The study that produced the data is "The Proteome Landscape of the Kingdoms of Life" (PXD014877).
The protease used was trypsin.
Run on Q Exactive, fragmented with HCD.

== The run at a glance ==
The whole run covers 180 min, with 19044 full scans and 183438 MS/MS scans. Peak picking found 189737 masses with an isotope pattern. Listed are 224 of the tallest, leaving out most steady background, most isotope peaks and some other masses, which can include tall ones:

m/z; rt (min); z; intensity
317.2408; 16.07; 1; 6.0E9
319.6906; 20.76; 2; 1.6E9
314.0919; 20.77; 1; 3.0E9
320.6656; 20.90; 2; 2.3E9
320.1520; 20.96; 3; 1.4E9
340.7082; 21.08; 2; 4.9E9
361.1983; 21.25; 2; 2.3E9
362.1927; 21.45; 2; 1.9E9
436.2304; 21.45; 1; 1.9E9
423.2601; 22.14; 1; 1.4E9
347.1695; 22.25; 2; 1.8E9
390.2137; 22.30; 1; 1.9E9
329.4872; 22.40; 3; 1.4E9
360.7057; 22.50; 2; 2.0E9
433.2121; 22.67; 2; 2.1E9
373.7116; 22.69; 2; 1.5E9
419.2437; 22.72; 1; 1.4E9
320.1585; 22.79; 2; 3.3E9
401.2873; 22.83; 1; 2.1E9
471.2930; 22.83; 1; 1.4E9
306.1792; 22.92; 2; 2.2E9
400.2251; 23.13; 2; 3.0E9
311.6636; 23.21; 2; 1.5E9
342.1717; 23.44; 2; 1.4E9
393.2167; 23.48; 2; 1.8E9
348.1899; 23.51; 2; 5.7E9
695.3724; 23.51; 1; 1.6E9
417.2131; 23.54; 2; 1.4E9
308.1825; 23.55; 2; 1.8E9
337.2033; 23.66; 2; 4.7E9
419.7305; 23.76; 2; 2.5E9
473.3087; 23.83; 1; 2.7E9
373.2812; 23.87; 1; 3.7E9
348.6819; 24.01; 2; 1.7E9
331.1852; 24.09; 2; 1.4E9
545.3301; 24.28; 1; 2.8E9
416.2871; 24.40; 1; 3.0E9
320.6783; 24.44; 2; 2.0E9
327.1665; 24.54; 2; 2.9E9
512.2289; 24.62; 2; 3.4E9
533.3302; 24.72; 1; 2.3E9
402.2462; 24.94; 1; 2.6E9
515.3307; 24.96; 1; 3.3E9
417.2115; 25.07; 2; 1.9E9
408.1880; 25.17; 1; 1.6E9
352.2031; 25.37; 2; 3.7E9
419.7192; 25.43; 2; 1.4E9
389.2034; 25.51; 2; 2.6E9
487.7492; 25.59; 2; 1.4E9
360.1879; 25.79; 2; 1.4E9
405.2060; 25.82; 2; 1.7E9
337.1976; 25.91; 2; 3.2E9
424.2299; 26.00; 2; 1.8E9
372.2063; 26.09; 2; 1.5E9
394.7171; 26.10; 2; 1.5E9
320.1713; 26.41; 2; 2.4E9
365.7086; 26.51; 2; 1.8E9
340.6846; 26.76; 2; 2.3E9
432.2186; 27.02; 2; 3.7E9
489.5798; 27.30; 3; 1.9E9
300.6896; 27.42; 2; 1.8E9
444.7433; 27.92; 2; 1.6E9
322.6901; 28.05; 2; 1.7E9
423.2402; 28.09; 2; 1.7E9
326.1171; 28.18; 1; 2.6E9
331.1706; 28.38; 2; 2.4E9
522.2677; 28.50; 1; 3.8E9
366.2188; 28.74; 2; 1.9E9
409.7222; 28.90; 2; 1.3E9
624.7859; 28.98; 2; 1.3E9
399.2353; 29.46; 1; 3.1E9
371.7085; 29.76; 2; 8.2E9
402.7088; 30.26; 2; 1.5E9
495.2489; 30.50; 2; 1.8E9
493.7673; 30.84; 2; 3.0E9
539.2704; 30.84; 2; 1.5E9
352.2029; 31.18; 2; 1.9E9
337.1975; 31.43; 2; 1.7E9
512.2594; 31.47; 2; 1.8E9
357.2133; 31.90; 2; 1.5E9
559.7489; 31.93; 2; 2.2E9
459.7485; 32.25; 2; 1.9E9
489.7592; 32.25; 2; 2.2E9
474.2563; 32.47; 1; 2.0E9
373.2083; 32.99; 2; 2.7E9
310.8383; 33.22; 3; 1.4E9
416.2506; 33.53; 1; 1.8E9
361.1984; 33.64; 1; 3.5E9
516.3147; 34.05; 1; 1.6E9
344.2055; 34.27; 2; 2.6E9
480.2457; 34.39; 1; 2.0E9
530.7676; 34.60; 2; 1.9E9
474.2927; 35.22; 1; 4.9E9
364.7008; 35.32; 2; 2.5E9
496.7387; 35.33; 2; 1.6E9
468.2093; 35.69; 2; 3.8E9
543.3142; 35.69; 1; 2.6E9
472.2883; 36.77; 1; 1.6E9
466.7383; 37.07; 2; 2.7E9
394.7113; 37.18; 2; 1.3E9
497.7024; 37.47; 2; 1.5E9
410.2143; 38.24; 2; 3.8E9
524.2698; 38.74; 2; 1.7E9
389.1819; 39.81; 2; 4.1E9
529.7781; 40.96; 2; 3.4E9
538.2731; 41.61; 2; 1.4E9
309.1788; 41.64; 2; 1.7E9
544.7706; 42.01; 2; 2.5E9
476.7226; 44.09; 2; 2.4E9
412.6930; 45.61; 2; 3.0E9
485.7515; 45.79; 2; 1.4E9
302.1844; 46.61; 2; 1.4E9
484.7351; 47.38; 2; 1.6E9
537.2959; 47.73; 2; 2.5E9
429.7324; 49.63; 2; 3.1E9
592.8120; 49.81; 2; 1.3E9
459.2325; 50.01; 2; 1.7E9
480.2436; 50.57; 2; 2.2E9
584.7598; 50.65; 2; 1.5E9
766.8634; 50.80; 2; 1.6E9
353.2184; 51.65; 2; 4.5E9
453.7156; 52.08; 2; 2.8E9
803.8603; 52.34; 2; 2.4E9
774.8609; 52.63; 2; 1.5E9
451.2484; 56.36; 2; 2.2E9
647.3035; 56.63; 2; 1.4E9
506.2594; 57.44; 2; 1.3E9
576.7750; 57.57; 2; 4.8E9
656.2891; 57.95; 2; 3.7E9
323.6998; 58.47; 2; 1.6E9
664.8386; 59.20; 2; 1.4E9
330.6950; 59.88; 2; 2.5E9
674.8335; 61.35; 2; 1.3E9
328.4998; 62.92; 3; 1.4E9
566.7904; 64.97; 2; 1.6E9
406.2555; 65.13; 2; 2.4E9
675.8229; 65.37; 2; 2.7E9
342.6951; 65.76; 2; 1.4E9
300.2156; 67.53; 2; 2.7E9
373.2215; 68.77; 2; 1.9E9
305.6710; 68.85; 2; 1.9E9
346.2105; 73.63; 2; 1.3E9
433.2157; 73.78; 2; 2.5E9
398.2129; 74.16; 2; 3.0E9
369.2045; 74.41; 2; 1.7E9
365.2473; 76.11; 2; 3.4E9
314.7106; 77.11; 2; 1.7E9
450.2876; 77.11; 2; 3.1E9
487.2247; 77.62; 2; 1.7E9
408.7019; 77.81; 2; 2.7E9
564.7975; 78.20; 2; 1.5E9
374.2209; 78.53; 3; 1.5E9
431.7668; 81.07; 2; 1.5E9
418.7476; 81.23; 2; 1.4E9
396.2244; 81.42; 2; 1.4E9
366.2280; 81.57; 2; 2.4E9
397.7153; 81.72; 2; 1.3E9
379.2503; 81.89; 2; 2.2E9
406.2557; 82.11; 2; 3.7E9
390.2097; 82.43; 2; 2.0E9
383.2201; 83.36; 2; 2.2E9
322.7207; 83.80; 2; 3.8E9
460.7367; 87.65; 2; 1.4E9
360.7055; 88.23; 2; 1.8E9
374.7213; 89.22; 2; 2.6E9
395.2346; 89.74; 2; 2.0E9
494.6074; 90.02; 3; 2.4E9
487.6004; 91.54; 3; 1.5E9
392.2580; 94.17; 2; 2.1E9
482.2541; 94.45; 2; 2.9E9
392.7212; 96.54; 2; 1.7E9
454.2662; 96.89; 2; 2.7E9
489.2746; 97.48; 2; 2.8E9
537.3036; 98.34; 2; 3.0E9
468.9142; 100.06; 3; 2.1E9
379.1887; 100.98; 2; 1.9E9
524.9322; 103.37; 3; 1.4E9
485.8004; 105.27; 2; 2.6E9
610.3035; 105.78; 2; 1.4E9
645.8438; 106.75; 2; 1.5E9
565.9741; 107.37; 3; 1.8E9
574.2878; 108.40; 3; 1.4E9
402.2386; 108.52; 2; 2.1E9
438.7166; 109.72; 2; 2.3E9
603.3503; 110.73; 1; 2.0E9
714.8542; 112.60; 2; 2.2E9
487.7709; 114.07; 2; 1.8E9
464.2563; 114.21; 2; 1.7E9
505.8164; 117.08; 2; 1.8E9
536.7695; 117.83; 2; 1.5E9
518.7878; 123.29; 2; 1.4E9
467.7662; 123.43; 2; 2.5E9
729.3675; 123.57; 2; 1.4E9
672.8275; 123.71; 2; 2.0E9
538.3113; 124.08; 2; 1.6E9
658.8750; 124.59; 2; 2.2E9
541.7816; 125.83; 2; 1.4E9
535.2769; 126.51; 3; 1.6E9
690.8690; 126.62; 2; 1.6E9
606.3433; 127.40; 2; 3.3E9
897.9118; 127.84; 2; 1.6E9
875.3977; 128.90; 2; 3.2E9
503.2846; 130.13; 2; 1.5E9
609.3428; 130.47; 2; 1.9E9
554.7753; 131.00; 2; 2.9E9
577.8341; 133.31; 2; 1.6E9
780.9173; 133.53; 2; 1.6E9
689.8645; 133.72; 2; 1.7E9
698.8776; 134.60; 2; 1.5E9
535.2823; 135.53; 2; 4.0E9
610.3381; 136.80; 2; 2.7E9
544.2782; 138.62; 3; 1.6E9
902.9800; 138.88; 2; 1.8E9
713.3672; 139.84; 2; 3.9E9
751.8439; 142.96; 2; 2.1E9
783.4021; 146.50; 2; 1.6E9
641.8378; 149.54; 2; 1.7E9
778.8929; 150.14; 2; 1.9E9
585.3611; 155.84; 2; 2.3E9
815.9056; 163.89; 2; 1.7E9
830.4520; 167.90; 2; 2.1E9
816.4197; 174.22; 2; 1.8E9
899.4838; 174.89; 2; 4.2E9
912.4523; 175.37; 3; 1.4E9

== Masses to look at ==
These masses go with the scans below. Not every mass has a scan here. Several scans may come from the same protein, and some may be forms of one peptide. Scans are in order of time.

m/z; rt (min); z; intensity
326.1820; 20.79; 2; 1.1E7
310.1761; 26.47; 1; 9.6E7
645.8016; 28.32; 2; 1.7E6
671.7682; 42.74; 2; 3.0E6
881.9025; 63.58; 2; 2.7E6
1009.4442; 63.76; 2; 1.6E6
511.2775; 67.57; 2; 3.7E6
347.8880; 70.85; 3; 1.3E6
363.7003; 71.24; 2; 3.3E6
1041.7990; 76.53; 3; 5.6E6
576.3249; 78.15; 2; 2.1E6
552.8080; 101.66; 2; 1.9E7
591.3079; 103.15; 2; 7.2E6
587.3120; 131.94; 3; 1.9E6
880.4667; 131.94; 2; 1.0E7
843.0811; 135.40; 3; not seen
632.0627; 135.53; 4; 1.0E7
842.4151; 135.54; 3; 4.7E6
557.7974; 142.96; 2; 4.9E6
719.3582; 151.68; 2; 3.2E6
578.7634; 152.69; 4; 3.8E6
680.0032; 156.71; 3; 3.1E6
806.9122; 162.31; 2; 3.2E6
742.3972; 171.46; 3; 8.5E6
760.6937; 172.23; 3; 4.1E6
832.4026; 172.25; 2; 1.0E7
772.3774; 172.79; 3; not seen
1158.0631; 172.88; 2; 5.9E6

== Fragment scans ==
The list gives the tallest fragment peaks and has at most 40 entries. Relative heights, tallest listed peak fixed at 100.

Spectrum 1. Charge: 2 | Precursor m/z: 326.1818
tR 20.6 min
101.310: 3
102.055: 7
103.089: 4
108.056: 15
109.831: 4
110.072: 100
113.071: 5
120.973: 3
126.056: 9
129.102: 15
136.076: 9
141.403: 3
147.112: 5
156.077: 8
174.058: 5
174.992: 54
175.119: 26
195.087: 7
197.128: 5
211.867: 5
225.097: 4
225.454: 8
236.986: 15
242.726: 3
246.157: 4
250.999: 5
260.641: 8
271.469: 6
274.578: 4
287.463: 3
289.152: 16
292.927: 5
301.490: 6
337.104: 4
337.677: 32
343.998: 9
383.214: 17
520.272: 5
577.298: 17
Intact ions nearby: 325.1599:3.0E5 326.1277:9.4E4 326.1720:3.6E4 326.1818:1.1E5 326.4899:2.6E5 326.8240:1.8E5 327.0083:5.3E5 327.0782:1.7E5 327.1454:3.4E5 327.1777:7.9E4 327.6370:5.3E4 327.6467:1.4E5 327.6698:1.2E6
Labelled peaks: -
Proposed peptide: unassigned

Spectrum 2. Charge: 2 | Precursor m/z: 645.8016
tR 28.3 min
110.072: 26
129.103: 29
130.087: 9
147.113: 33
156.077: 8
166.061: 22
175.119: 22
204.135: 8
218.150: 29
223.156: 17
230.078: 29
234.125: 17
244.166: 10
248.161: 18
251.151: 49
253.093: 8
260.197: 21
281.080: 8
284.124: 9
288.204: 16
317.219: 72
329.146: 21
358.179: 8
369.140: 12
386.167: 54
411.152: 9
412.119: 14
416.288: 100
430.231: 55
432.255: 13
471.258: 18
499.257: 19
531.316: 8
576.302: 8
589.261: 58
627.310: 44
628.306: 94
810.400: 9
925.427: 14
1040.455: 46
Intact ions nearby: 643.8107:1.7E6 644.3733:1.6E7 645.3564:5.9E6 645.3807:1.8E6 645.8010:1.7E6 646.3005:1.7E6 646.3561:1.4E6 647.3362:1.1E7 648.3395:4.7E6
Labelled peaks: 147.113: y1 +K | 248.161: y2 +T | 576.302: y5 +AQE | 810.400: y7 +AY | 925.427: y8 +D | 1040.455: y9 +D | 589.261: y10++ +H | 251.151: b2 +LH | 129.103: y1-H2O | 130.087: y1-NH3 | 223.156: a2 | 329.146: int(AQE) | 110.072: imm. H
Proposed peptide: LHDDAYAQETK
P(correct): 0.99
Source protein: 60 kDa lysophospholipase (ASPG, A0A8V0YWN3)

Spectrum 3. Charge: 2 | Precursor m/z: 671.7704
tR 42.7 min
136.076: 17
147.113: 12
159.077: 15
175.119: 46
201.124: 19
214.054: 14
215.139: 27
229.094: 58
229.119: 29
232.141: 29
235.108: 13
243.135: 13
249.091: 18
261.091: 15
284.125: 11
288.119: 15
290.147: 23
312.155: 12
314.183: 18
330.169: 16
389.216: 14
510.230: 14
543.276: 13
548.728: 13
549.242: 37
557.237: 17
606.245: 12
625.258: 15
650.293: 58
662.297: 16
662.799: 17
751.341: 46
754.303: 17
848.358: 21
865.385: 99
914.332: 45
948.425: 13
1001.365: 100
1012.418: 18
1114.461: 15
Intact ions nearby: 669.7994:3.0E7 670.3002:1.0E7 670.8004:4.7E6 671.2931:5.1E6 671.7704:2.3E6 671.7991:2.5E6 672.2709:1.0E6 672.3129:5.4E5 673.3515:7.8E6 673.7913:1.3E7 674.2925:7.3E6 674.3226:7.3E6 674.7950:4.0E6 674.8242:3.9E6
Labelled peaks: 175.119: y1 +R | 232.141: y2 +G | 510.230: y4 +YD | 625.258: y5 +D | 754.303: y6 +E | 914.332: y7 +C[Carbamidomethyl] | 1001.365: y8 +S | 229.094: b3 +GGN | 548.728: y9-H2O++ | 136.076: imm. Y
Proposed peptide: GGNLSC[Carbamidomethyl]EDYDGR
P(correct): 0.99
Source protein: 60 kDa lysophospholipase (ASPG, A0A8V0YWN3)

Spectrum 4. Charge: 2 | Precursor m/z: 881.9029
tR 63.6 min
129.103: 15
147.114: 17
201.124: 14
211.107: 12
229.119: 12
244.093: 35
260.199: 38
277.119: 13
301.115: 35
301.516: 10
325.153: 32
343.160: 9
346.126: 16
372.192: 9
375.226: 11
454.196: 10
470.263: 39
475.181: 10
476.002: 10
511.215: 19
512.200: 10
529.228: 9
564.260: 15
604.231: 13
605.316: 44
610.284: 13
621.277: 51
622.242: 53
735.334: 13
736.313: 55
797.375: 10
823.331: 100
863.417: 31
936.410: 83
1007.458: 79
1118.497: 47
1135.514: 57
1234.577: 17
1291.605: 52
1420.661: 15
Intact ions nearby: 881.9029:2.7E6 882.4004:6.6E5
Labelled peaks: 147.114: y1 +K | 621.277: y5 | 736.313: y6 +N[Deamidated] | 823.331: y7 +S | 936.410: y8 +L | 1007.458: y9 +A | 1135.514: y10 +Q | 1234.577: y11 +V | 1291.605: y12 +G | 1420.661: y13 +E | 229.119: b2 +EV | 343.160: b3 +N | 529.228: b5 +EG | 129.103: y1-H2O | 1118.497: y10-NH3 | 211.107: b2-H2O | 325.153: b3-H2O | 454.196: b4-H2O | 511.215: b5-H2O | 512.200: b5-NH3 | 610.284: b6-H2O | 201.124: a2 | 244.093: int(NE) | 301.115: int(NEG) | 346.126: int(SEE)
Proposed peptide: EVNEGVQALSN[Deamidated]SEEEK
P(correct): 0.99
Source protein: Formin binding protein 4 (FNBP4, A0A8V0ZE93)

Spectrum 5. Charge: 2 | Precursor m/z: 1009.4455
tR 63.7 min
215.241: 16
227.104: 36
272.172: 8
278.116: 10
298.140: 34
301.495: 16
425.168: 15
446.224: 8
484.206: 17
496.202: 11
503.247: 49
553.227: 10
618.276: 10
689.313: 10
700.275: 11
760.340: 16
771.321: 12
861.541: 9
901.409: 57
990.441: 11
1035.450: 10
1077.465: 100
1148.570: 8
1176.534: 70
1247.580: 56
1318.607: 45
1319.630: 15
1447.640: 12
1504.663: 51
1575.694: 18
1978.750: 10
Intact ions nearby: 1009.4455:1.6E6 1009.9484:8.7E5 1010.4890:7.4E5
Labelled peaks: 446.224: y4 | 503.247: y5 +G | 618.276: y6 +D | 689.313: y7 +A | 760.340: y8 +A | 990.441: y10 +TE | 1077.465: y11 +S | 1176.534: y12 +V | 1247.580: y13 +A | 1318.607: y14 +A | 1447.640: y15 +E | 1504.663: y16 +G | 1575.694: y17 +A | 901.409: y19++ +PE | 700.275: b7 | 771.321: b8 +A | 425.168: b4-H2O | 496.202: b5-H2O | 553.227: b6-H2O | 227.104: int(PE) | 298.140: int(PEA) | 484.206: int(PEAGE)
Proposed peptide: ESPEAGEAAVSTEAADGPSDK
P(correct): 0.99
Source protein: Formin binding protein 4 (FNBP4, A0A8V0ZE93)

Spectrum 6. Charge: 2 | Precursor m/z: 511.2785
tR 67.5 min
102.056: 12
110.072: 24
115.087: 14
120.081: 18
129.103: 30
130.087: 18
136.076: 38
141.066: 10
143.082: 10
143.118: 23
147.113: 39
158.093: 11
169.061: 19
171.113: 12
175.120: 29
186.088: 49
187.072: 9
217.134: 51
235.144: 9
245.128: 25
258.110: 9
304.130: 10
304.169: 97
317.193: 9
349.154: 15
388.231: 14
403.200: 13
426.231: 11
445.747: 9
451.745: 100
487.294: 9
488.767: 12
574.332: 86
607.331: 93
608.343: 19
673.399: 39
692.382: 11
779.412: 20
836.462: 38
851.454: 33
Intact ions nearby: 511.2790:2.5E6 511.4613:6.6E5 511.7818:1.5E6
Labelled peaks: 175.120: y1 +R | 487.294: y4 +QAL | 574.332: y5 +S | 673.399: y6 +V | 836.462: y7 +Y | 186.088: b2 +AN | 349.154: b3 +Y | 169.061: b2-NH3 | 158.093: a2 | 136.076: imm. Y
Proposed peptide: ANYVSQALR
P(correct): 0.90
Source protein: aldehyde dehydrogenase (NAD(+)) (ALDH2, A0A8V1ABW8)

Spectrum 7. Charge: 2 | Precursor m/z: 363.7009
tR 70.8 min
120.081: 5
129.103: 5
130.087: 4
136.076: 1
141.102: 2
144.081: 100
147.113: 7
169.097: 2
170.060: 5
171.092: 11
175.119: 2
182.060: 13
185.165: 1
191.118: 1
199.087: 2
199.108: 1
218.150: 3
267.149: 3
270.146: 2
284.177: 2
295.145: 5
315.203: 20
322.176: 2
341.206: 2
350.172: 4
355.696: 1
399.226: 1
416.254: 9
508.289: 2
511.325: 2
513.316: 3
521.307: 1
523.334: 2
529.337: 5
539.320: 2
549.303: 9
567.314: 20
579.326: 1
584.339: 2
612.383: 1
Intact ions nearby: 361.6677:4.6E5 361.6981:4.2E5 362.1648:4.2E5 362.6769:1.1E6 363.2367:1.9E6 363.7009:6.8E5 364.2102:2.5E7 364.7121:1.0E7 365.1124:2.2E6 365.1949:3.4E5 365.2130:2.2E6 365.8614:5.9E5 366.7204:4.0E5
Labelled peaks: -
Proposed peptide: unknown

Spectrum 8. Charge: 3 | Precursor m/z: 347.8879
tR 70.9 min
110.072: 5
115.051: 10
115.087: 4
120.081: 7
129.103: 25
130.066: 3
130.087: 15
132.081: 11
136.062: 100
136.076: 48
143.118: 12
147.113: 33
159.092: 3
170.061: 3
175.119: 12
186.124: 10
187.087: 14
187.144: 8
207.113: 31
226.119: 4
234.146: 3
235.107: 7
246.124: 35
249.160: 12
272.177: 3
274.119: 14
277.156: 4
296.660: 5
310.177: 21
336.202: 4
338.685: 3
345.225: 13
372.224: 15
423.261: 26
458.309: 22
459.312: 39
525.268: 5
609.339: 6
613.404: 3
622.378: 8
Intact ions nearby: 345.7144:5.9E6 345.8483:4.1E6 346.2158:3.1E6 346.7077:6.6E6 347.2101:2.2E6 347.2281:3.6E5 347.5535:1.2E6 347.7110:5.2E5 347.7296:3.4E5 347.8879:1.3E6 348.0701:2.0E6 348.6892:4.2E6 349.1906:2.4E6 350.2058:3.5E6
Labelled peaks: 147.113: y1 +K | 372.224: y3 +PQ | 613.404: y5 +KI | 129.103: y1-H2O | 130.087: y1-NH3 | 186.124: a2
Proposed peptide: NVTIKIPQK with an M+1 precursor
P(correct): 0.35
Source protein: aldehyde dehydrogenase (NAD(+)) (ALDH2, A0A8V1ABW8), if the peptide is right

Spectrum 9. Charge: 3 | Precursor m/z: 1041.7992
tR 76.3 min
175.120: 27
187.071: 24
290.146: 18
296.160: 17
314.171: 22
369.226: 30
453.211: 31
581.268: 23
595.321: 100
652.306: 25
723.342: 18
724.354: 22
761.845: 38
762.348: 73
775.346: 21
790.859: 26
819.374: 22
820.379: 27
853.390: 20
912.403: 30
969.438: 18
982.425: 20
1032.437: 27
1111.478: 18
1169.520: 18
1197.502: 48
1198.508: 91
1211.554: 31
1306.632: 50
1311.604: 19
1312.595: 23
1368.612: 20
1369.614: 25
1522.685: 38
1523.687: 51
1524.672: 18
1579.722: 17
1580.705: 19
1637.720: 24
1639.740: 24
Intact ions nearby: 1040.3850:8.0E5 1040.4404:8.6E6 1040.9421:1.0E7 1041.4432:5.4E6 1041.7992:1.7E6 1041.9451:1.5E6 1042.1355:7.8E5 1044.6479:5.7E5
Labelled peaks: 175.120: y1 +R | 369.226: y3 +PP | 595.321: y5 +PE | 1306.632: y12 | 1522.685: y14 +SE | 761.845: y14++ | 1579.722: y15 +G | 969.438: b10 | 1169.520: b12 +AE | 762.348: y14++ M+1 | 1523.687: y14 M+1
Proposed peptide: REDAGPSGQAAEGTESGSEPDEAEAVPEPPR with an M+1 precursor
P(correct): 0.90
Source protein: Formin binding protein 4 (FNBP4, A0A8V0ZE93)

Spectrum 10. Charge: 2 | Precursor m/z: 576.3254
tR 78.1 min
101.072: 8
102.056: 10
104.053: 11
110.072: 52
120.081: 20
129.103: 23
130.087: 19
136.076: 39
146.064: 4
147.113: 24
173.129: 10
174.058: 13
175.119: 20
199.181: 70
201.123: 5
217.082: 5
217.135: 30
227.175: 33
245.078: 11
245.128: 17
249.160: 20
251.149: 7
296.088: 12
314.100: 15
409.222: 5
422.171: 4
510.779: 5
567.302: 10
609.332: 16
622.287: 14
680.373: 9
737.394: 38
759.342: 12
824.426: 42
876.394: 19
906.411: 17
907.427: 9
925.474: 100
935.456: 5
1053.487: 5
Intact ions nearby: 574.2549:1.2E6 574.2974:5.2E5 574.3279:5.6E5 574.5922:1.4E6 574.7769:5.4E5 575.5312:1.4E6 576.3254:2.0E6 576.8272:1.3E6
Labelled peaks: 175.119: y1 +R | 409.222: y3 +YA | 609.332: y5 +TV | 680.373: y6 +A | 737.394: y7 +G | 824.426: y8 +S | 925.474: y9 +T | 227.175: b2 +LL | 510.779: y10-H2O++ | 199.181: a2 | 173.129: int(TV-CO) | 201.123: int(TV) | 136.076: imm. Y
Proposed peptide: LLTSGATVYAR
P(correct): 0.99
Source protein: 60 kDa lysophospholipase (ASPG, A0A8V0YWN3)

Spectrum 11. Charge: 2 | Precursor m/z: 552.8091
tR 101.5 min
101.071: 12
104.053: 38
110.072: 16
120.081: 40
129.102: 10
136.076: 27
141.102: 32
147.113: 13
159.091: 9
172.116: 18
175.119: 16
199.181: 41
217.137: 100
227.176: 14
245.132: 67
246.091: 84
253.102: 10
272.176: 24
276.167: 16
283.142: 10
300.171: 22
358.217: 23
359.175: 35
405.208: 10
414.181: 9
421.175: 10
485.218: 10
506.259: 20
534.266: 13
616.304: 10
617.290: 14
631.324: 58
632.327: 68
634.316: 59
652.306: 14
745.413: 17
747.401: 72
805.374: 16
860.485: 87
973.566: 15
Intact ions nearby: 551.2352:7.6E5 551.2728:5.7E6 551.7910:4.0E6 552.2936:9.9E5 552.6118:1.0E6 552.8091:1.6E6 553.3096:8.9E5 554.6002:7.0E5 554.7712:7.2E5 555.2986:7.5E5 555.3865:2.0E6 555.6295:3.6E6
Labelled peaks: 175.119: y1 +R | 276.167: y2 +T | 405.208: y3 +E | 506.259: y4 +T | 634.316: y5 +Q | 747.401: y6 +L | 860.485: y7 +L | 973.566: y8 +L | 245.132: b2 +ML | 358.217: b3 +L | 616.304: y5-H2O | 617.290: y5-NH3 | 217.137: a2 | 199.181: int(LL-CO) | 227.176: int(LL) | 101.071: imm. Q | 104.053: imm. M
Proposed peptide: MLLLQTETR
P(correct): 0.99
Source protein: Formin binding protein 4 (FNBP4, A0A8V0ZE93)

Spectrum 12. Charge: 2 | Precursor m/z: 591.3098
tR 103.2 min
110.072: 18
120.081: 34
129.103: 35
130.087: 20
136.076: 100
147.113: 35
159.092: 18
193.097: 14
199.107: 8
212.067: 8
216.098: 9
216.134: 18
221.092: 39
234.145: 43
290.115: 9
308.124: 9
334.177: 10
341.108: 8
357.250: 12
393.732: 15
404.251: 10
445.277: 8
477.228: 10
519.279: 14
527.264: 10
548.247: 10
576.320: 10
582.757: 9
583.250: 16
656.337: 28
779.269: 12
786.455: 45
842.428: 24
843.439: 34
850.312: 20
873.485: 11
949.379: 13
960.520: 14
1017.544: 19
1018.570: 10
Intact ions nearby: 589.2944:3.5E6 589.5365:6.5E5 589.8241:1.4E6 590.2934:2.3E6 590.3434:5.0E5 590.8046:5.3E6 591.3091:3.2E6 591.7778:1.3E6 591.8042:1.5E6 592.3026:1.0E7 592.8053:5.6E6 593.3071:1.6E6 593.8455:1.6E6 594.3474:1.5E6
Labelled peaks: 147.113: y1 +K | 445.277: y4 +NAI | 576.320: y5 +M | 786.455: y7 +PL | 393.732: y7++ | 873.485: y8 +S | 960.520: y9 +S | 1017.544: y10 +G | 221.092: b2 +YG | 308.124: b3 +S | 129.103: y1-H2O | 130.087: y1-NH3 | 290.115: b3-H2O | 193.097: a2 | 527.264: int(PLMNA) | 136.076: imm. Y
Proposed peptide: YGSSPLMNAIK with an M+1 precursor
P(correct): 0.99
Source protein: 60 kDa lysophospholipase (ASPG, A0A8V0YWN3)

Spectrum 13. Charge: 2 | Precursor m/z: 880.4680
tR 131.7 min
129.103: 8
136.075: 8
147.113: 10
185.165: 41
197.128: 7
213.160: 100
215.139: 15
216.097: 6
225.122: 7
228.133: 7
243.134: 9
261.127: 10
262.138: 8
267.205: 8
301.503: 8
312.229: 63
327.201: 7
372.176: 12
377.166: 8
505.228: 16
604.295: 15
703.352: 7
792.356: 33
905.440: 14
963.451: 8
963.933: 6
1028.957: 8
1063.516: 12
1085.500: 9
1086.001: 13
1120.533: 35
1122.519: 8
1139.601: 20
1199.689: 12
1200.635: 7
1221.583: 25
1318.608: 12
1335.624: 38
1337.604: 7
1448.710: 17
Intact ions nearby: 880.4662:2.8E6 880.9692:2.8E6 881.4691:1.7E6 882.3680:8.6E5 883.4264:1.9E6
Labelled peaks: 147.113: y1 +K | 262.138: y2 +D | 377.166: y3 +D | 505.228: y4 +Q | 604.295: y5 +V | 792.356: y7 +GM | 905.440: y8 +I | 1063.516: y10 +GT | 1120.533: y11 +G | 1221.583: y12 +T | 1335.624: y13 +N | 1448.710: y14 +I | 213.160: b2 +VL | 312.229: b3 +V | 129.103: y1-H2O | 1318.608: y13-NH3 | 185.165: a2 | 197.128: int(TI-H2O) | 215.139: int(TI) | 216.097: int(NT) | 228.133: int(IN) | 327.201: int(VIN)
Proposed peptide: VLVINTGGTIGMVQDDK
P(correct): 0.99
Source protein: 60 kDa lysophospholipase (ASPG, A0A8V0YWN3)

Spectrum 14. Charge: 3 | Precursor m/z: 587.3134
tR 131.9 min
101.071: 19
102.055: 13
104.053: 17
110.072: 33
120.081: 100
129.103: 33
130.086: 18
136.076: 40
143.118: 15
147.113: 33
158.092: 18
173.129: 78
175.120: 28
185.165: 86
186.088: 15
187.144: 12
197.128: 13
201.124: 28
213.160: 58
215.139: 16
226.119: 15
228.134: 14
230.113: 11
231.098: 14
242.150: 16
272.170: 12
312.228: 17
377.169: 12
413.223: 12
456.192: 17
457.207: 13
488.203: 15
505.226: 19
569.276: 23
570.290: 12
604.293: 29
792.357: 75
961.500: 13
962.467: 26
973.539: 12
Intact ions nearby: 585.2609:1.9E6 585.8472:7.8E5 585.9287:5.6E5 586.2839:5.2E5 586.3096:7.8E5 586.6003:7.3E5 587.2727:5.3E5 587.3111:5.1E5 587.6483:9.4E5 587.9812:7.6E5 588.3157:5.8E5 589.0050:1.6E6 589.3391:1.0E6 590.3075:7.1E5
Same neutral mass as scan 13, in a different charge state and at about the same time. Recurring here: scan 13's b2, b3, y1, y3, y4, y5 and y7.
Labelled peaks: 147.113: y1 +K | 377.169: y3 +DD | 505.226: y4 +Q | 604.293: y5 +V | 792.357: y7 +GM | 213.160: b2 +VL | 312.228: b3 +V | 129.103: y1-H2O | 130.086: y1-NH3 | 488.203: y4-NH3 | 185.165: a2 | 101.071: imm. Q | 104.053: imm. M
Proposed peptide: VLVINTGGTIGMVQDDK
P(correct): 0.90
Source protein: 60 kDa lysophospholipase (ASPG, A0A8V0YWN3)

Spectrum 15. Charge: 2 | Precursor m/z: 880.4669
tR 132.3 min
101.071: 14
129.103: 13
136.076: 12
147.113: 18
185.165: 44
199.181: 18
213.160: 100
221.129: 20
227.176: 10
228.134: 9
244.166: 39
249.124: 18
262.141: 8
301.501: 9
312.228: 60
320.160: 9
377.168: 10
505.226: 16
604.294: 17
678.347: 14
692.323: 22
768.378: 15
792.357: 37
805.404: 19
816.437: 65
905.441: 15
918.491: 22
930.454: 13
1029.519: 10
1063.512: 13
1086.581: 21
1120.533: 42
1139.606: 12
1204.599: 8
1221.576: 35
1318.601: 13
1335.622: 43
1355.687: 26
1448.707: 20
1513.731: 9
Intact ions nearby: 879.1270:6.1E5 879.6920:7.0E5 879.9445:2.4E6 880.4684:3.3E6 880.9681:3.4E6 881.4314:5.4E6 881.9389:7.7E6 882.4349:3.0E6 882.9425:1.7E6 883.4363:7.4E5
The same neutral mass as scan 14, in a different charge state and at about the same time. Shared peaks include that scan's b2, b3, y1, y3, y4, y5 and y7.
Labelled peaks: 147.113: y1 +K | 262.141: y2 +D | 377.168: y3 +D | 505.226: y4 +Q | 604.294: y5 +V | 792.357: y7 +GM | 905.441: y8 +I | 1063.512: y10 +GT | 1120.533: y11 +G | 1221.576: y12 +T | 1335.622: y13 +N | 1448.707: y14 +I | 213.160: b2 +VL | 312.228: b3 +V | 129.103: y1-H2O | 1318.601: y13-NH3 | 1139.606: b12-NH3 | 185.165: a2 | 228.134: int(IN) | 101.071: imm. Q
Proposed peptide: VLVINTGGTIGMVQDDK
P(correct): 0.99
Source protein: 60 kDa lysophospholipase (ASPG, A0A8V0YWN3)

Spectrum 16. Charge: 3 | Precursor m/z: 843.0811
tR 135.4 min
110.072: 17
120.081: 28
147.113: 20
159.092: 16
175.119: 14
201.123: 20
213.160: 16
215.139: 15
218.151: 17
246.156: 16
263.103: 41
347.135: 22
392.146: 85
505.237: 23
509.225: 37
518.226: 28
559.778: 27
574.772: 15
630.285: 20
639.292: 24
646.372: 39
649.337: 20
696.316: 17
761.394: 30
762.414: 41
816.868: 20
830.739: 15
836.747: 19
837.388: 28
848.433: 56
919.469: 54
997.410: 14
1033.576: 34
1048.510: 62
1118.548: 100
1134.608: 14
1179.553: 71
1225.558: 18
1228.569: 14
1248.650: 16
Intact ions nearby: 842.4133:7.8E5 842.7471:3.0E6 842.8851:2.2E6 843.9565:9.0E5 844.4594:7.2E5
Labelled peaks: 147.113: y1 +K | 218.151: y2 +A | 649.337: y6 | 762.414: y7 +L | 1033.576: y10 +GTI | 518.226: b10++ | 574.772: b11++ +L | 639.292: b12++ +E | 696.316: b13++ +N | 201.123: y2-NH3 | 509.225: b10-H2O++ | 630.285: b12-H2O++ | 816.868: b16-H2O++ | 836.747: precursor-NH3+++ | 110.072: imm. H
Proposed peptide: ETGAHLSSHDLENTGTILC[Carbamidomethyl]SLAAK with an M+2 precursor
P(correct): 0.90
Source protein: 60 kDa lysophospholipase (ASPG, A0A8V0YWN3)

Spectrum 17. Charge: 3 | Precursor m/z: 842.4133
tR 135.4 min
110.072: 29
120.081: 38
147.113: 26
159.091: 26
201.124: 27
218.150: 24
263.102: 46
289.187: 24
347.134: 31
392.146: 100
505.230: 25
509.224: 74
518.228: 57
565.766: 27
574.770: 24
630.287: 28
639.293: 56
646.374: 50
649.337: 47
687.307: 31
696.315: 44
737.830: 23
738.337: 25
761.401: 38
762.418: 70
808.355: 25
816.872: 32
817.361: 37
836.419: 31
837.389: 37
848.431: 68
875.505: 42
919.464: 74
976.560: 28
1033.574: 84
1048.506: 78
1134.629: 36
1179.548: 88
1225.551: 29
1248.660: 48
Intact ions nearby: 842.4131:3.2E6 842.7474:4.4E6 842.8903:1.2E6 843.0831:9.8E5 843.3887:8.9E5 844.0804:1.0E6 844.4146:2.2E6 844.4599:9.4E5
Labelled peaks: 147.113: y1 +K | 218.150: y2 +A | 289.187: y3 +A | 649.337: y6 +C[Carbamidomethyl]SL | 762.418: y7 +L | 875.505: y8 +I | 976.560: y9 +T | 1033.574: y10 +G | 1134.629: y11 +T | 1248.660: y12 +N | 518.228: b10++ | 574.770: b11++ +L | 639.293: b12++ +E | 696.315: b13++ +N | 201.124: y2-NH3 | 509.224: b10-H2O++ | 565.766: b11-H2O++ | 630.287: b12-H2O++ | 687.307: b13-H2O++ | 737.830: b14-H2O++ | 816.872: b16-H2O++ | 817.361: b16-NH3++ | 836.419: precursor-H2O+++ | 110.072: imm. H | 738.337: b14-H2O++ M+1
Proposed peptide: ETGAHLSSHDLENTGTILC[Carbamidomethyl]SLAAK
P(correct): 0.99
Source protein: 60 kDa lysophospholipase (ASPG, A0A8V0YWN3)
Likely also present: FDEIMEASDGIMVAR, 2+, precursor 842.39. Ions: 263.102: b2 | 392.146: b3 | 505.230: b4 | 646.374: y6 | 761.401: y7 | 848.431: y8 | 919.464: y9 | 1048.506: y10 | 1179.548: y11

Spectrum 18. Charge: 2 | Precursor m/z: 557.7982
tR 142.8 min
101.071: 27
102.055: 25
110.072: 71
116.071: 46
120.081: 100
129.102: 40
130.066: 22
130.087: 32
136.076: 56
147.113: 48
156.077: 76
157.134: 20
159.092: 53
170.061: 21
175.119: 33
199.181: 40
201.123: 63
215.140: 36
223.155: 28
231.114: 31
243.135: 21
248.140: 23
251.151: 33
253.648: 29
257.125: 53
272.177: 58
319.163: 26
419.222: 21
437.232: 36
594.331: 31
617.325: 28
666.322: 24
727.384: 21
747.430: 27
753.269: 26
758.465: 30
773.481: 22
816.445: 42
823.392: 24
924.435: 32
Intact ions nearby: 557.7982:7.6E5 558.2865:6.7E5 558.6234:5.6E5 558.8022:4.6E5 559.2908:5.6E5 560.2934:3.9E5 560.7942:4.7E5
Labelled peaks: -
Proposed peptide: not identified

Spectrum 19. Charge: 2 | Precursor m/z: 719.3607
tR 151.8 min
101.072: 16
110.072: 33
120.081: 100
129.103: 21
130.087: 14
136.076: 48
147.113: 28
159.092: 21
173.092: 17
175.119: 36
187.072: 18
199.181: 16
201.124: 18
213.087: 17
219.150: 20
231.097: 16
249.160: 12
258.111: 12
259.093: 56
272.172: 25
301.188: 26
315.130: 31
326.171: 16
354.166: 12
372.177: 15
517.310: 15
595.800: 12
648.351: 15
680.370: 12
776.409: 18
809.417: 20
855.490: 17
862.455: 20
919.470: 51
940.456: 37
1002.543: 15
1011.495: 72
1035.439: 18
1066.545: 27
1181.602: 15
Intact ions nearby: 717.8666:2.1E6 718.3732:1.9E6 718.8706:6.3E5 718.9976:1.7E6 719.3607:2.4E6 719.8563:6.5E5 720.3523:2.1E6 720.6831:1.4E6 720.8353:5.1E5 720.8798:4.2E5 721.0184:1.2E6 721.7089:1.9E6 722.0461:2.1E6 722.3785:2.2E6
Labelled peaks: 147.113: y1 +K | 862.455: y7 | 919.470: y8 +G | 1066.545: y9 +F | 259.093: b2 +EE | 372.177: b3 +I | 129.103: y1-H2O | 130.087: y1-NH3 | 1002.543: y9-CH4SO | 354.166: b3-H2O | 231.097: a2 | 101.072: imm. Q | 120.081: imm. F
Proposed peptide: EEIFGPVM[Oxidation]QIMK
P(correct): 0.65
Other contenders: EEIFGPVMQIM[Oxidation]K, 0.25
Same sequence; the site is what is uncertain.
Source protein: aldehyde dehydrogenase (NAD(+)) (ALDH2, A0A8V1ABW8)
Likely also present: DAAGIAMEAISYAR, 2+, precursor 719.86. Ions: 175.119: y1 | 187.072: b2 | 258.111: b3 | 315.130: b4 | 680.370: y6 | 809.417: y7 | 940.456: y8 | 1011.495: y9 | 1181.602: y11

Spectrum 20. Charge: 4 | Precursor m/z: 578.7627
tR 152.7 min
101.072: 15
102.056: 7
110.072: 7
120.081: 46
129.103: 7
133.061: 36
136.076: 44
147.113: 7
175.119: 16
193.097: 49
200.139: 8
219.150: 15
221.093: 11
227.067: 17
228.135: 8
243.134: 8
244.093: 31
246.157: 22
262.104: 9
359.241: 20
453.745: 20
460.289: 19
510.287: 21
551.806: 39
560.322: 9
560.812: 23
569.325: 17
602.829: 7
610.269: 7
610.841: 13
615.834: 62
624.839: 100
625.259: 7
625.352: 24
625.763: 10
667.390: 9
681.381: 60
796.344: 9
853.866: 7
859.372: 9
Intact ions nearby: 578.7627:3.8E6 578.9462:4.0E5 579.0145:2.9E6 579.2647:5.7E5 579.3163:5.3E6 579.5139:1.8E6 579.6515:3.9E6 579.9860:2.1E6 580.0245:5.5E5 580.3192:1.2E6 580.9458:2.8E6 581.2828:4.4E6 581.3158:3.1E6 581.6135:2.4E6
Labelled peaks: 175.119: y1 +R | 246.157: y2 +A | 359.241: y3 +I | 460.289: y4 +T | 221.093: b2 +GY | 193.097: a2 | 101.072: imm. Q | 120.081: imm. F | 136.076: imm. Y
Proposed peptide: GYFVQPTVFGDVQDNM[Oxidation]TIAR with a calcium ion in place of two protons (+37.947 Da) (unlocalised)
P(correct): 0.40
Source protein: aldehyde dehydrogenase (NAD(+)) (ALDH2, A0A8V1ABW8), if the peptide is right

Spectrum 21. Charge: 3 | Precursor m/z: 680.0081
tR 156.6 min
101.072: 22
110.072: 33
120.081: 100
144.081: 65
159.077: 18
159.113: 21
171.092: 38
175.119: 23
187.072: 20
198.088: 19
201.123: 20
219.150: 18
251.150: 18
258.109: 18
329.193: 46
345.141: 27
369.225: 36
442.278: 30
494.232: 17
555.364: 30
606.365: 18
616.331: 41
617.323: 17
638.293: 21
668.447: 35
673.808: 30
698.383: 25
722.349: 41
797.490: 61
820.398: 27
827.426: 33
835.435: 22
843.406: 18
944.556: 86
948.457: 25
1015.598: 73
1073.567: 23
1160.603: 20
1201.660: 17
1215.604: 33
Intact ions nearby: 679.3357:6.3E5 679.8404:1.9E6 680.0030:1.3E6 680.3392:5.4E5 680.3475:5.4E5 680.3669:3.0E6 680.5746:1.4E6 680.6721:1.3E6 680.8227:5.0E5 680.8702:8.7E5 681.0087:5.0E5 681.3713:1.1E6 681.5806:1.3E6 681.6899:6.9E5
Labelled peaks: 175.119: y1 +R | 820.398: y7 | 948.457: y8 +Q | 442.278: y4-H2O | 219.150: a2 | 101.072: imm. Q | 120.081: imm. F
Proposed peptide: FVQPTVFGDVQDNMTIAR
P(correct): 0.60
Source protein: aldehyde dehydrogenase (NAD(+)) (ALDH2, A0A8V1ABW8), if the peptide is right

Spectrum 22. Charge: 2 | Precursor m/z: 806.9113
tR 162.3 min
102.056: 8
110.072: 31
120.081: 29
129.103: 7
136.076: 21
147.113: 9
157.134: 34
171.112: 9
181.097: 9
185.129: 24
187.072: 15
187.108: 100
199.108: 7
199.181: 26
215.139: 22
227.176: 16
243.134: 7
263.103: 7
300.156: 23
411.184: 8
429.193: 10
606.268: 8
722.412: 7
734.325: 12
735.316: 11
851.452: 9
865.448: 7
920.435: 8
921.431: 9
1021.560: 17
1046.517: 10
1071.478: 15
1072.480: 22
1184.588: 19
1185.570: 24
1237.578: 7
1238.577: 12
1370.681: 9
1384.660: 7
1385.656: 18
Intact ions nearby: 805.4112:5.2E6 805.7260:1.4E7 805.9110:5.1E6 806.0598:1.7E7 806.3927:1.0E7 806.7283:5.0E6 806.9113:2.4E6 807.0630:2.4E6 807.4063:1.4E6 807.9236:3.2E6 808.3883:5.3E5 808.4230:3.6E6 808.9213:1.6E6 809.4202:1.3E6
Labelled peaks: 147.113: y1 +K | 722.412: y6 | 851.452: y7 +E | 1021.560: y9 +GL | 1370.681: y12 +GEY | 243.134: b2 +EL | 300.156: b3 +G | 429.193: b4 +E | 1238.577: b11 | 129.103: y1-H2O | 411.184: b4-H2O | 102.056: a1 | 215.139: a2 | 136.076: imm. Y
Proposed peptide: ELGEYGLEAYLEVK
P(correct): 0.99
Source protein: aldehyde dehydrogenase (NAD(+)) (ALDH2, A0A8V1ABW8)

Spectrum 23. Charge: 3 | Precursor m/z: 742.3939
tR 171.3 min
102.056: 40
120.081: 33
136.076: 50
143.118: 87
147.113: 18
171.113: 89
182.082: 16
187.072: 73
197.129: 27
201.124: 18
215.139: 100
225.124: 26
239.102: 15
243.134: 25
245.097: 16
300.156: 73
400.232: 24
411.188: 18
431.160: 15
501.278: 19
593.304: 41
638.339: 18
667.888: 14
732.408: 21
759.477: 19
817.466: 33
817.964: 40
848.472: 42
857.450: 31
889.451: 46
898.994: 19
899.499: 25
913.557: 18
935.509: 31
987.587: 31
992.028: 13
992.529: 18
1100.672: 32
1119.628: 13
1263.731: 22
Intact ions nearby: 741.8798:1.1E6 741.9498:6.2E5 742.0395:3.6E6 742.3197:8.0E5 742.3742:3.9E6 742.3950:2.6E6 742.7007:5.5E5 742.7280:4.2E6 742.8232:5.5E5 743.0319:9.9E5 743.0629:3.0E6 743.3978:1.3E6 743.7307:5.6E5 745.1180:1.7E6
Compared with scan 22, this peptide measures about 612.35 Da heavier. The peaks in common include scan 22's b2, b3 and y1.
Labelled peaks: 147.113: y1 +K | 759.477: y6 | 987.587: y8 +EV | 1100.672: y9 +L | 1263.731: y10 +Y | 667.888: y11++ +A | 732.408: y12++ +E | 817.466: y14++ +GL | 898.994: y15++ +Y | 992.028: y17++ +GE | 243.134: b2 +EL | 300.156: b3 +G | 225.124: b2-H2O | 411.188: b4-H2O | 102.056: a1 | 215.139: a2 | 143.118: int(LG-CO) | 171.113: int(LG) | 187.072: int(GE) | 201.124: int(VT) | 136.076: imm. Y | 817.964: y14++ M+1 | 899.499: y15++ M+1 | 992.529: y17++ M+1
Proposed peptide: ELGEYGLEAYLEVK[Carbamidomethyl]NVTIK
P(correct): 0.65
Source protein: aldehyde dehydrogenase (NAD(+)) (ALDH2, A0A8V1ABW8), if the peptide is right

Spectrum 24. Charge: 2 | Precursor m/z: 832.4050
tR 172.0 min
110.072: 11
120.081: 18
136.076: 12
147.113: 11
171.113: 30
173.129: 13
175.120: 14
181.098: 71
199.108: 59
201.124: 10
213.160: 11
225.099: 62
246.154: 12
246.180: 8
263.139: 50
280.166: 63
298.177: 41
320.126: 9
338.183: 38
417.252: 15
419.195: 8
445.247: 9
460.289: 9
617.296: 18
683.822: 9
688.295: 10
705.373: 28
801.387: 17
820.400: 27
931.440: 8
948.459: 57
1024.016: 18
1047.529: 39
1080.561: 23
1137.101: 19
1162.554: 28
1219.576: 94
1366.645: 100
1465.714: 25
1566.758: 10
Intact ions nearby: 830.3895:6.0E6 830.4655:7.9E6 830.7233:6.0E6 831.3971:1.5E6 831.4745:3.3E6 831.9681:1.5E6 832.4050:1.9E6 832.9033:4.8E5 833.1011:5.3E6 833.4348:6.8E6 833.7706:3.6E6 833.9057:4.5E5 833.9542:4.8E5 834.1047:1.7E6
Labelled peaks: 175.120: y1 +R | 246.154: y2 +A | 460.289: y4 +TI | 705.373: y6 +NM | 820.400: y7 +D | 948.459: y8 +Q | 1047.529: y9 +V | 1162.554: y10 +D | 1219.576: y11 +G | 1366.645: y12 +F | 683.822: y12++ | 1465.714: y13 +V | 1566.758: y14 +T | 199.108: b2 +PT | 298.177: b3 +V | 445.247: b4 +F | 617.296: b6 +GD | 931.440: y8-NH3 | 181.098: b2-H2O | 280.166: b3-H2O | 171.113: a2 | 417.252: a4 | 173.129: int(TV-CO) | 201.124: int(TV) | 320.126: int(FGD) | 419.195: int(VFGD) | 120.081: imm. F
Proposed peptide: PTVFGDVQDNMTIAR
P(correct): 0.99
Source protein: aldehyde dehydrogenase (NAD(+)) (ALDH2, A0A8V1ABW8)

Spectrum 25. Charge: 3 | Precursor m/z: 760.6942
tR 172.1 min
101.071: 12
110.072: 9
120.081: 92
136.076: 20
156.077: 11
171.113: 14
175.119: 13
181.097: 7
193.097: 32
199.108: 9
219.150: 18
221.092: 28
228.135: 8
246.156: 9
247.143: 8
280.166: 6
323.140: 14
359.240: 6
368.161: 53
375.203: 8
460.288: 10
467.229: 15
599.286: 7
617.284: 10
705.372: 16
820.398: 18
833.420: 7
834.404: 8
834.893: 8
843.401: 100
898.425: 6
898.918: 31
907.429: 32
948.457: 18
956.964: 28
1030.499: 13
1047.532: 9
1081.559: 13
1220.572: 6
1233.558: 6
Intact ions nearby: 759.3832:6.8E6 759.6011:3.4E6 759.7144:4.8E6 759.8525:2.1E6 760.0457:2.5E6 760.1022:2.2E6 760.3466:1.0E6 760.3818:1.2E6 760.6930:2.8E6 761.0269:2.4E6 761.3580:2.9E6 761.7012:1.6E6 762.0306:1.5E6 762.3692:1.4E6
Compared with scan 24, the neutral mass is about 616.27 Da heavier. Recurring here: that scan's y1, y2, y4, y6, y7, y8 and y9. Moved by the same mass: that scan's b6 to 1233.558 (b11 here).
Labelled peaks: 175.119: y1 +R | 246.156: y2 +A | 359.240: y3 +I | 460.288: y4 +T | 705.372: y6 +NM | 820.398: y7 +D | 948.457: y8 +Q | 1047.532: y9 +V | 843.401: y15++ | 907.429: y16++ +Q | 956.964: y17++ +V | 1030.499: y18++ +F | 221.092: b2 +GY | 368.161: b3 +F | 467.229: b4 +V | 1233.558: b11 | 834.404: y15-H2O++ | 834.893: y15-NH3++ | 898.425: y16-H2O++ | 898.918: y16-NH3++ | 193.097: a2 | 171.113: int(PT-CO) | 181.097: int(PT-H2O) | 199.108: int(PT) | 219.150: int(FV-CO) | 228.135: int(VQ) | 247.143: int(FV) | 375.203: int(FVQ) | 101.071: imm. Q | 120.081: imm. F | 136.076: imm. Y
Proposed peptide: GYFVQPTVFGDVQDNMTIAR with a sodium ion in place of a proton (+21.982 Da) (unlocalised)
P(correct): 0.90
Source protein: aldehyde dehydrogenase (NAD(+)) (ALDH2, A0A8V1ABW8)

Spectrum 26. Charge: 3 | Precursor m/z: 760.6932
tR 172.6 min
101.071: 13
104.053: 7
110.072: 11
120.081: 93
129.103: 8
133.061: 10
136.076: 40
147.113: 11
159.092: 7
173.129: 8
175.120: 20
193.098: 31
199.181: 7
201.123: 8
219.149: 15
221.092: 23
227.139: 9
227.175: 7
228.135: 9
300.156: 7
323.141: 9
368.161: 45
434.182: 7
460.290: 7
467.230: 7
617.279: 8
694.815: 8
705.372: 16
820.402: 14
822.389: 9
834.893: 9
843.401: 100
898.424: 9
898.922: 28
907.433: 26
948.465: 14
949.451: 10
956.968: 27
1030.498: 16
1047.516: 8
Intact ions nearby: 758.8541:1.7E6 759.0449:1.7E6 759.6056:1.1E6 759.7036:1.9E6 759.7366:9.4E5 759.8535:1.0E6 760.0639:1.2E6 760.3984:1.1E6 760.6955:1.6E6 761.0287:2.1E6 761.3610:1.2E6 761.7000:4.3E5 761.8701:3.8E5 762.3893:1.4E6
The same precursor as scan 25. Shared peaks include scan 25's y6, y7, y8, y9, y15++, y16++, y17++ and y18++.
Labelled peaks: 175.120: y1 +R | 460.290: y4 +TIA | 705.372: y6 +NM | 820.402: y7 +D | 948.465: y8 +Q | 1047.516: y9 +V | 694.815: y12++ +FGD[Cation:Na] | 843.401: y15++ +PTV | 907.433: y16++ +Q | 956.968: y17++ +V | 1030.498: y18++ +F | 221.092: b2 +GY | 368.161: b3 +F | 467.230: b4 +V | 834.893: y15-NH3++ | 898.424: y16-H2O++ | 898.922: y16-NH3++ | 193.098: a2 | 173.129: int(TV-CO) | 201.123: int(TV) | 228.135: int(VQ) | 101.071: imm. Q | 104.053: imm. M | 120.081: imm. F | 136.076: imm. Y
Proposed peptide: GYFVQPTVFGDVQDNMTIAR + a sodium ion in place of a proton (+21.982 Da) (site open)
P(correct): 0.90
Source protein: aldehyde dehydrogenase (NAD(+)) (ALDH2, A0A8V1ABW8)

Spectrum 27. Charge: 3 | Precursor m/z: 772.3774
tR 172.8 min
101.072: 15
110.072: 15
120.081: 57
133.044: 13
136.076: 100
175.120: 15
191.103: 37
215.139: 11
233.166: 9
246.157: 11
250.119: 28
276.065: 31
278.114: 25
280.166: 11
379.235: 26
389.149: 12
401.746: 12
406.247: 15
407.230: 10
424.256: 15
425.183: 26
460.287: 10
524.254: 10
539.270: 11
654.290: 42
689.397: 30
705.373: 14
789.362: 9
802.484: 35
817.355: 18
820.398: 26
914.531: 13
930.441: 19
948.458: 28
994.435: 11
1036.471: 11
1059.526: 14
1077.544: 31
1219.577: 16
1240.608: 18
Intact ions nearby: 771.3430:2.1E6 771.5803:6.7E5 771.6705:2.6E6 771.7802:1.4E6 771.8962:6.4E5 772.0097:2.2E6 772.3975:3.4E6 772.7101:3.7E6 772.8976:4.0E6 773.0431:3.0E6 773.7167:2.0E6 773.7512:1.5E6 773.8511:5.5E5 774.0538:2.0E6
Compared with scan 25, the neutral mass is about 35.05 Da heavier. The peaks in common include scan 25's y1, y2, y4, y6, y7 and y8.
Labelled peaks: 175.120: y1 +R | 246.157: y2 +A | 460.287: y4 +TI | 705.373: y6 +NM | 820.398: y7 +D | 948.458: y8 +Q | 1219.577: y11 +GDV | 278.114: b2 +[Carbamidomethyl]-GY | 425.183: b3 +F | 524.254: b4 +V | 930.441: y8-H2O | 250.119: a2 | 215.139: int(TI) | 101.072: imm. Q | 120.081: imm. F | 136.076: imm. Y
Proposed peptide: [Carbamidomethyl]-GYFVQPTVFGDVQDNMTIAR
P(correct): 0.70
Source protein: aldehyde dehydrogenase (NAD(+)) (ALDH2, A0A8V1ABW8), if the peptide is right

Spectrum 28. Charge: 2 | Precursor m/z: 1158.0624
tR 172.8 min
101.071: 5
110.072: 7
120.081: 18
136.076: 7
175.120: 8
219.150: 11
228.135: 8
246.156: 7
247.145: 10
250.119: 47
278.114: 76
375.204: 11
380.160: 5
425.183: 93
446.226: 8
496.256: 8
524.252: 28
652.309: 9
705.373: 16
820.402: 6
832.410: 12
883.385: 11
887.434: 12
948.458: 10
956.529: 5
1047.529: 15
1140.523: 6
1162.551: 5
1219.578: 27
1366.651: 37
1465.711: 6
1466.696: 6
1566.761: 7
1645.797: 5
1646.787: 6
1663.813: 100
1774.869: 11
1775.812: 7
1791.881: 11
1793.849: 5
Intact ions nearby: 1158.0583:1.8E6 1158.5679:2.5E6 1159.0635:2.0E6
Compared with scan 25, this peptide measures about 35.05 Da heavier. Recurring here: that scan's y1, y2, y6, y7, y8 and y9.
Labelled peaks: 175.120: y1 +R | 246.156: y2 +A | 705.373: y6 | 820.402: y7 +D | 948.458: y8 +Q | 1047.529: y9 +V | 1162.551: y10 +D | 1219.578: y11 +G | 1366.651: y12 +F | 1465.711: y13 +V | 1566.761: y14 +T | 1663.813: y15 +P | 832.410: y15++ | 1791.881: y16 +Q | 278.114: b2 +[Carbamidomethyl]-GY | 425.183: b3 +F | 524.252: b4 +V | 652.309: b5 +Q | 1645.797: y15-H2O | 1646.787: y15-NH3 | 887.434: y16-H2O++ | 250.119: a2 | 496.256: a4 | 219.150: int(FV-CO) | 228.135: int(VQ) | 247.145: int(FV) | 375.204: int(FVQ) | 101.071: imm. Q | 120.081: imm. F | 136.076: imm. Y
Proposed peptide: [Carbamidomethyl]-GYFVQPTVFGDVQDNMTIAR
P(correct): 0.70
Source protein: aldehyde dehydrogenase (NAD(+)) (ALDH2, A0A8V1ABW8), if the peptide is right

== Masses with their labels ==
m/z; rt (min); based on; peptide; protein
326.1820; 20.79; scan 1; unknown; -
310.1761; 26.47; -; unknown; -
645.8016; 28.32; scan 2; LHDDAYAQETK; ASPG
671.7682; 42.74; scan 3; GGNLSC[Carbamidomethyl]EDYDGR; ASPG
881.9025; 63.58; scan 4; EVNEGVQALSN[Deamidated]SEEEK; FNBP4
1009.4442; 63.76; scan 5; ESPEAGEAAVSTEAADGPSDK; FNBP4
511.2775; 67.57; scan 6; ANYVSQALR; ALDH2
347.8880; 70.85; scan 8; NVTIKIPQK with an M+1 precursor (only a guess); ALDH2, if the peptide is right
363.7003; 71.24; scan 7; unknown; -
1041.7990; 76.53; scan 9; REDAGPSGQAAEGTESGSEPDEAEAVPEPPR with an M+1 precursor; FNBP4
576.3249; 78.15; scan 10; LLTSGATVYAR; ASPG
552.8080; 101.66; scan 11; MLLLQTETR; FNBP4
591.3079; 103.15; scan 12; YGSSPLMNAIK with an M+1 precursor; ASPG
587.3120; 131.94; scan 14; VLVINTGGTIGMVQDDK; ASPG
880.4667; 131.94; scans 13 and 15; VLVINTGGTIGMVQDDK; ASPG
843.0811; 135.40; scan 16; ETGAHLSSHDLENTGTILC[Carbamidomethyl]SLAAK with an M+2 precursor; ASPG
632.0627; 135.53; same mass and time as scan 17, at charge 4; ETGAHLSSHDLENTGTILC[Carbamidomethyl]SLAAK; ASPG
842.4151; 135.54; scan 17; ETGAHLSSHDLENTGTILC[Carbamidomethyl]SLAAK; ASPG
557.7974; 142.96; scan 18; unknown; -
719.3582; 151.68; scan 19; EEIFGPVM[Oxidation]QIMK (site uncertain); ALDH2
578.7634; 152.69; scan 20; GYFVQPTVFGDVQDNM[Oxidation]TIAR + a calcium ion in place of two protons (+37.947 Da) (site open) (only a guess); ALDH2, if the peptide is right
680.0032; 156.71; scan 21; FVQPTVFGDVQDNMTIAR (uncertain); ALDH2, if the peptide is right
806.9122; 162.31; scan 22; ELGEYGLEAYLEVK; ALDH2
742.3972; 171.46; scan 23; ELGEYGLEAYLEVK[Carbamidomethyl]NVTIK (uncertain); ALDH2, if the peptide is right
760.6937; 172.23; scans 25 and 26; GYFVQPTVFGDVQDNMTIAR plus a sodium ion in place of a proton (+21.982 Da), site not determined; ALDH2
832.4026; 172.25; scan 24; PTVFGDVQDNMTIAR; ALDH2
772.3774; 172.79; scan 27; [Carbamidomethyl]-GYFVQPTVFGDVQDNMTIAR (uncertain); ALDH2, if the peptide is right
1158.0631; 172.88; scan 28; [Carbamidomethyl]-GYFVQPTVFGDVQDNMTIAR (uncertain); ALDH2, if the peptide is right

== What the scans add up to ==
- Scans 2, 3, 10, 12, 13, 14, 15, 16 and 17: 6 peptides of 60 kDa lysophospholipase (ASPG, A0A8V0YWN3). These scans cover residues 33-49, 68-78, 453-464, 482-492, 495-505 and 517-540 of its 599 residues.
- Scans 4, 5, 9 and 11: 4 peptides of Formin binding protein 4 (FNBP4, A0A8V0ZE93). These scans cover residues 24-54, 269-284, 444-464 and 520-528 of its 996 residues.
- Scans 6, 19, 22, 24, 25 and 26: 5 peptides of aldehyde dehydrogenase (NAD(+)) (ALDH2, A0A8V1ABW8). These scans cover residues 463-494, 524-532 and 561-574 of its 585 residues. Scans 8, 20, 21, 23, 27 and 28 may belong here too.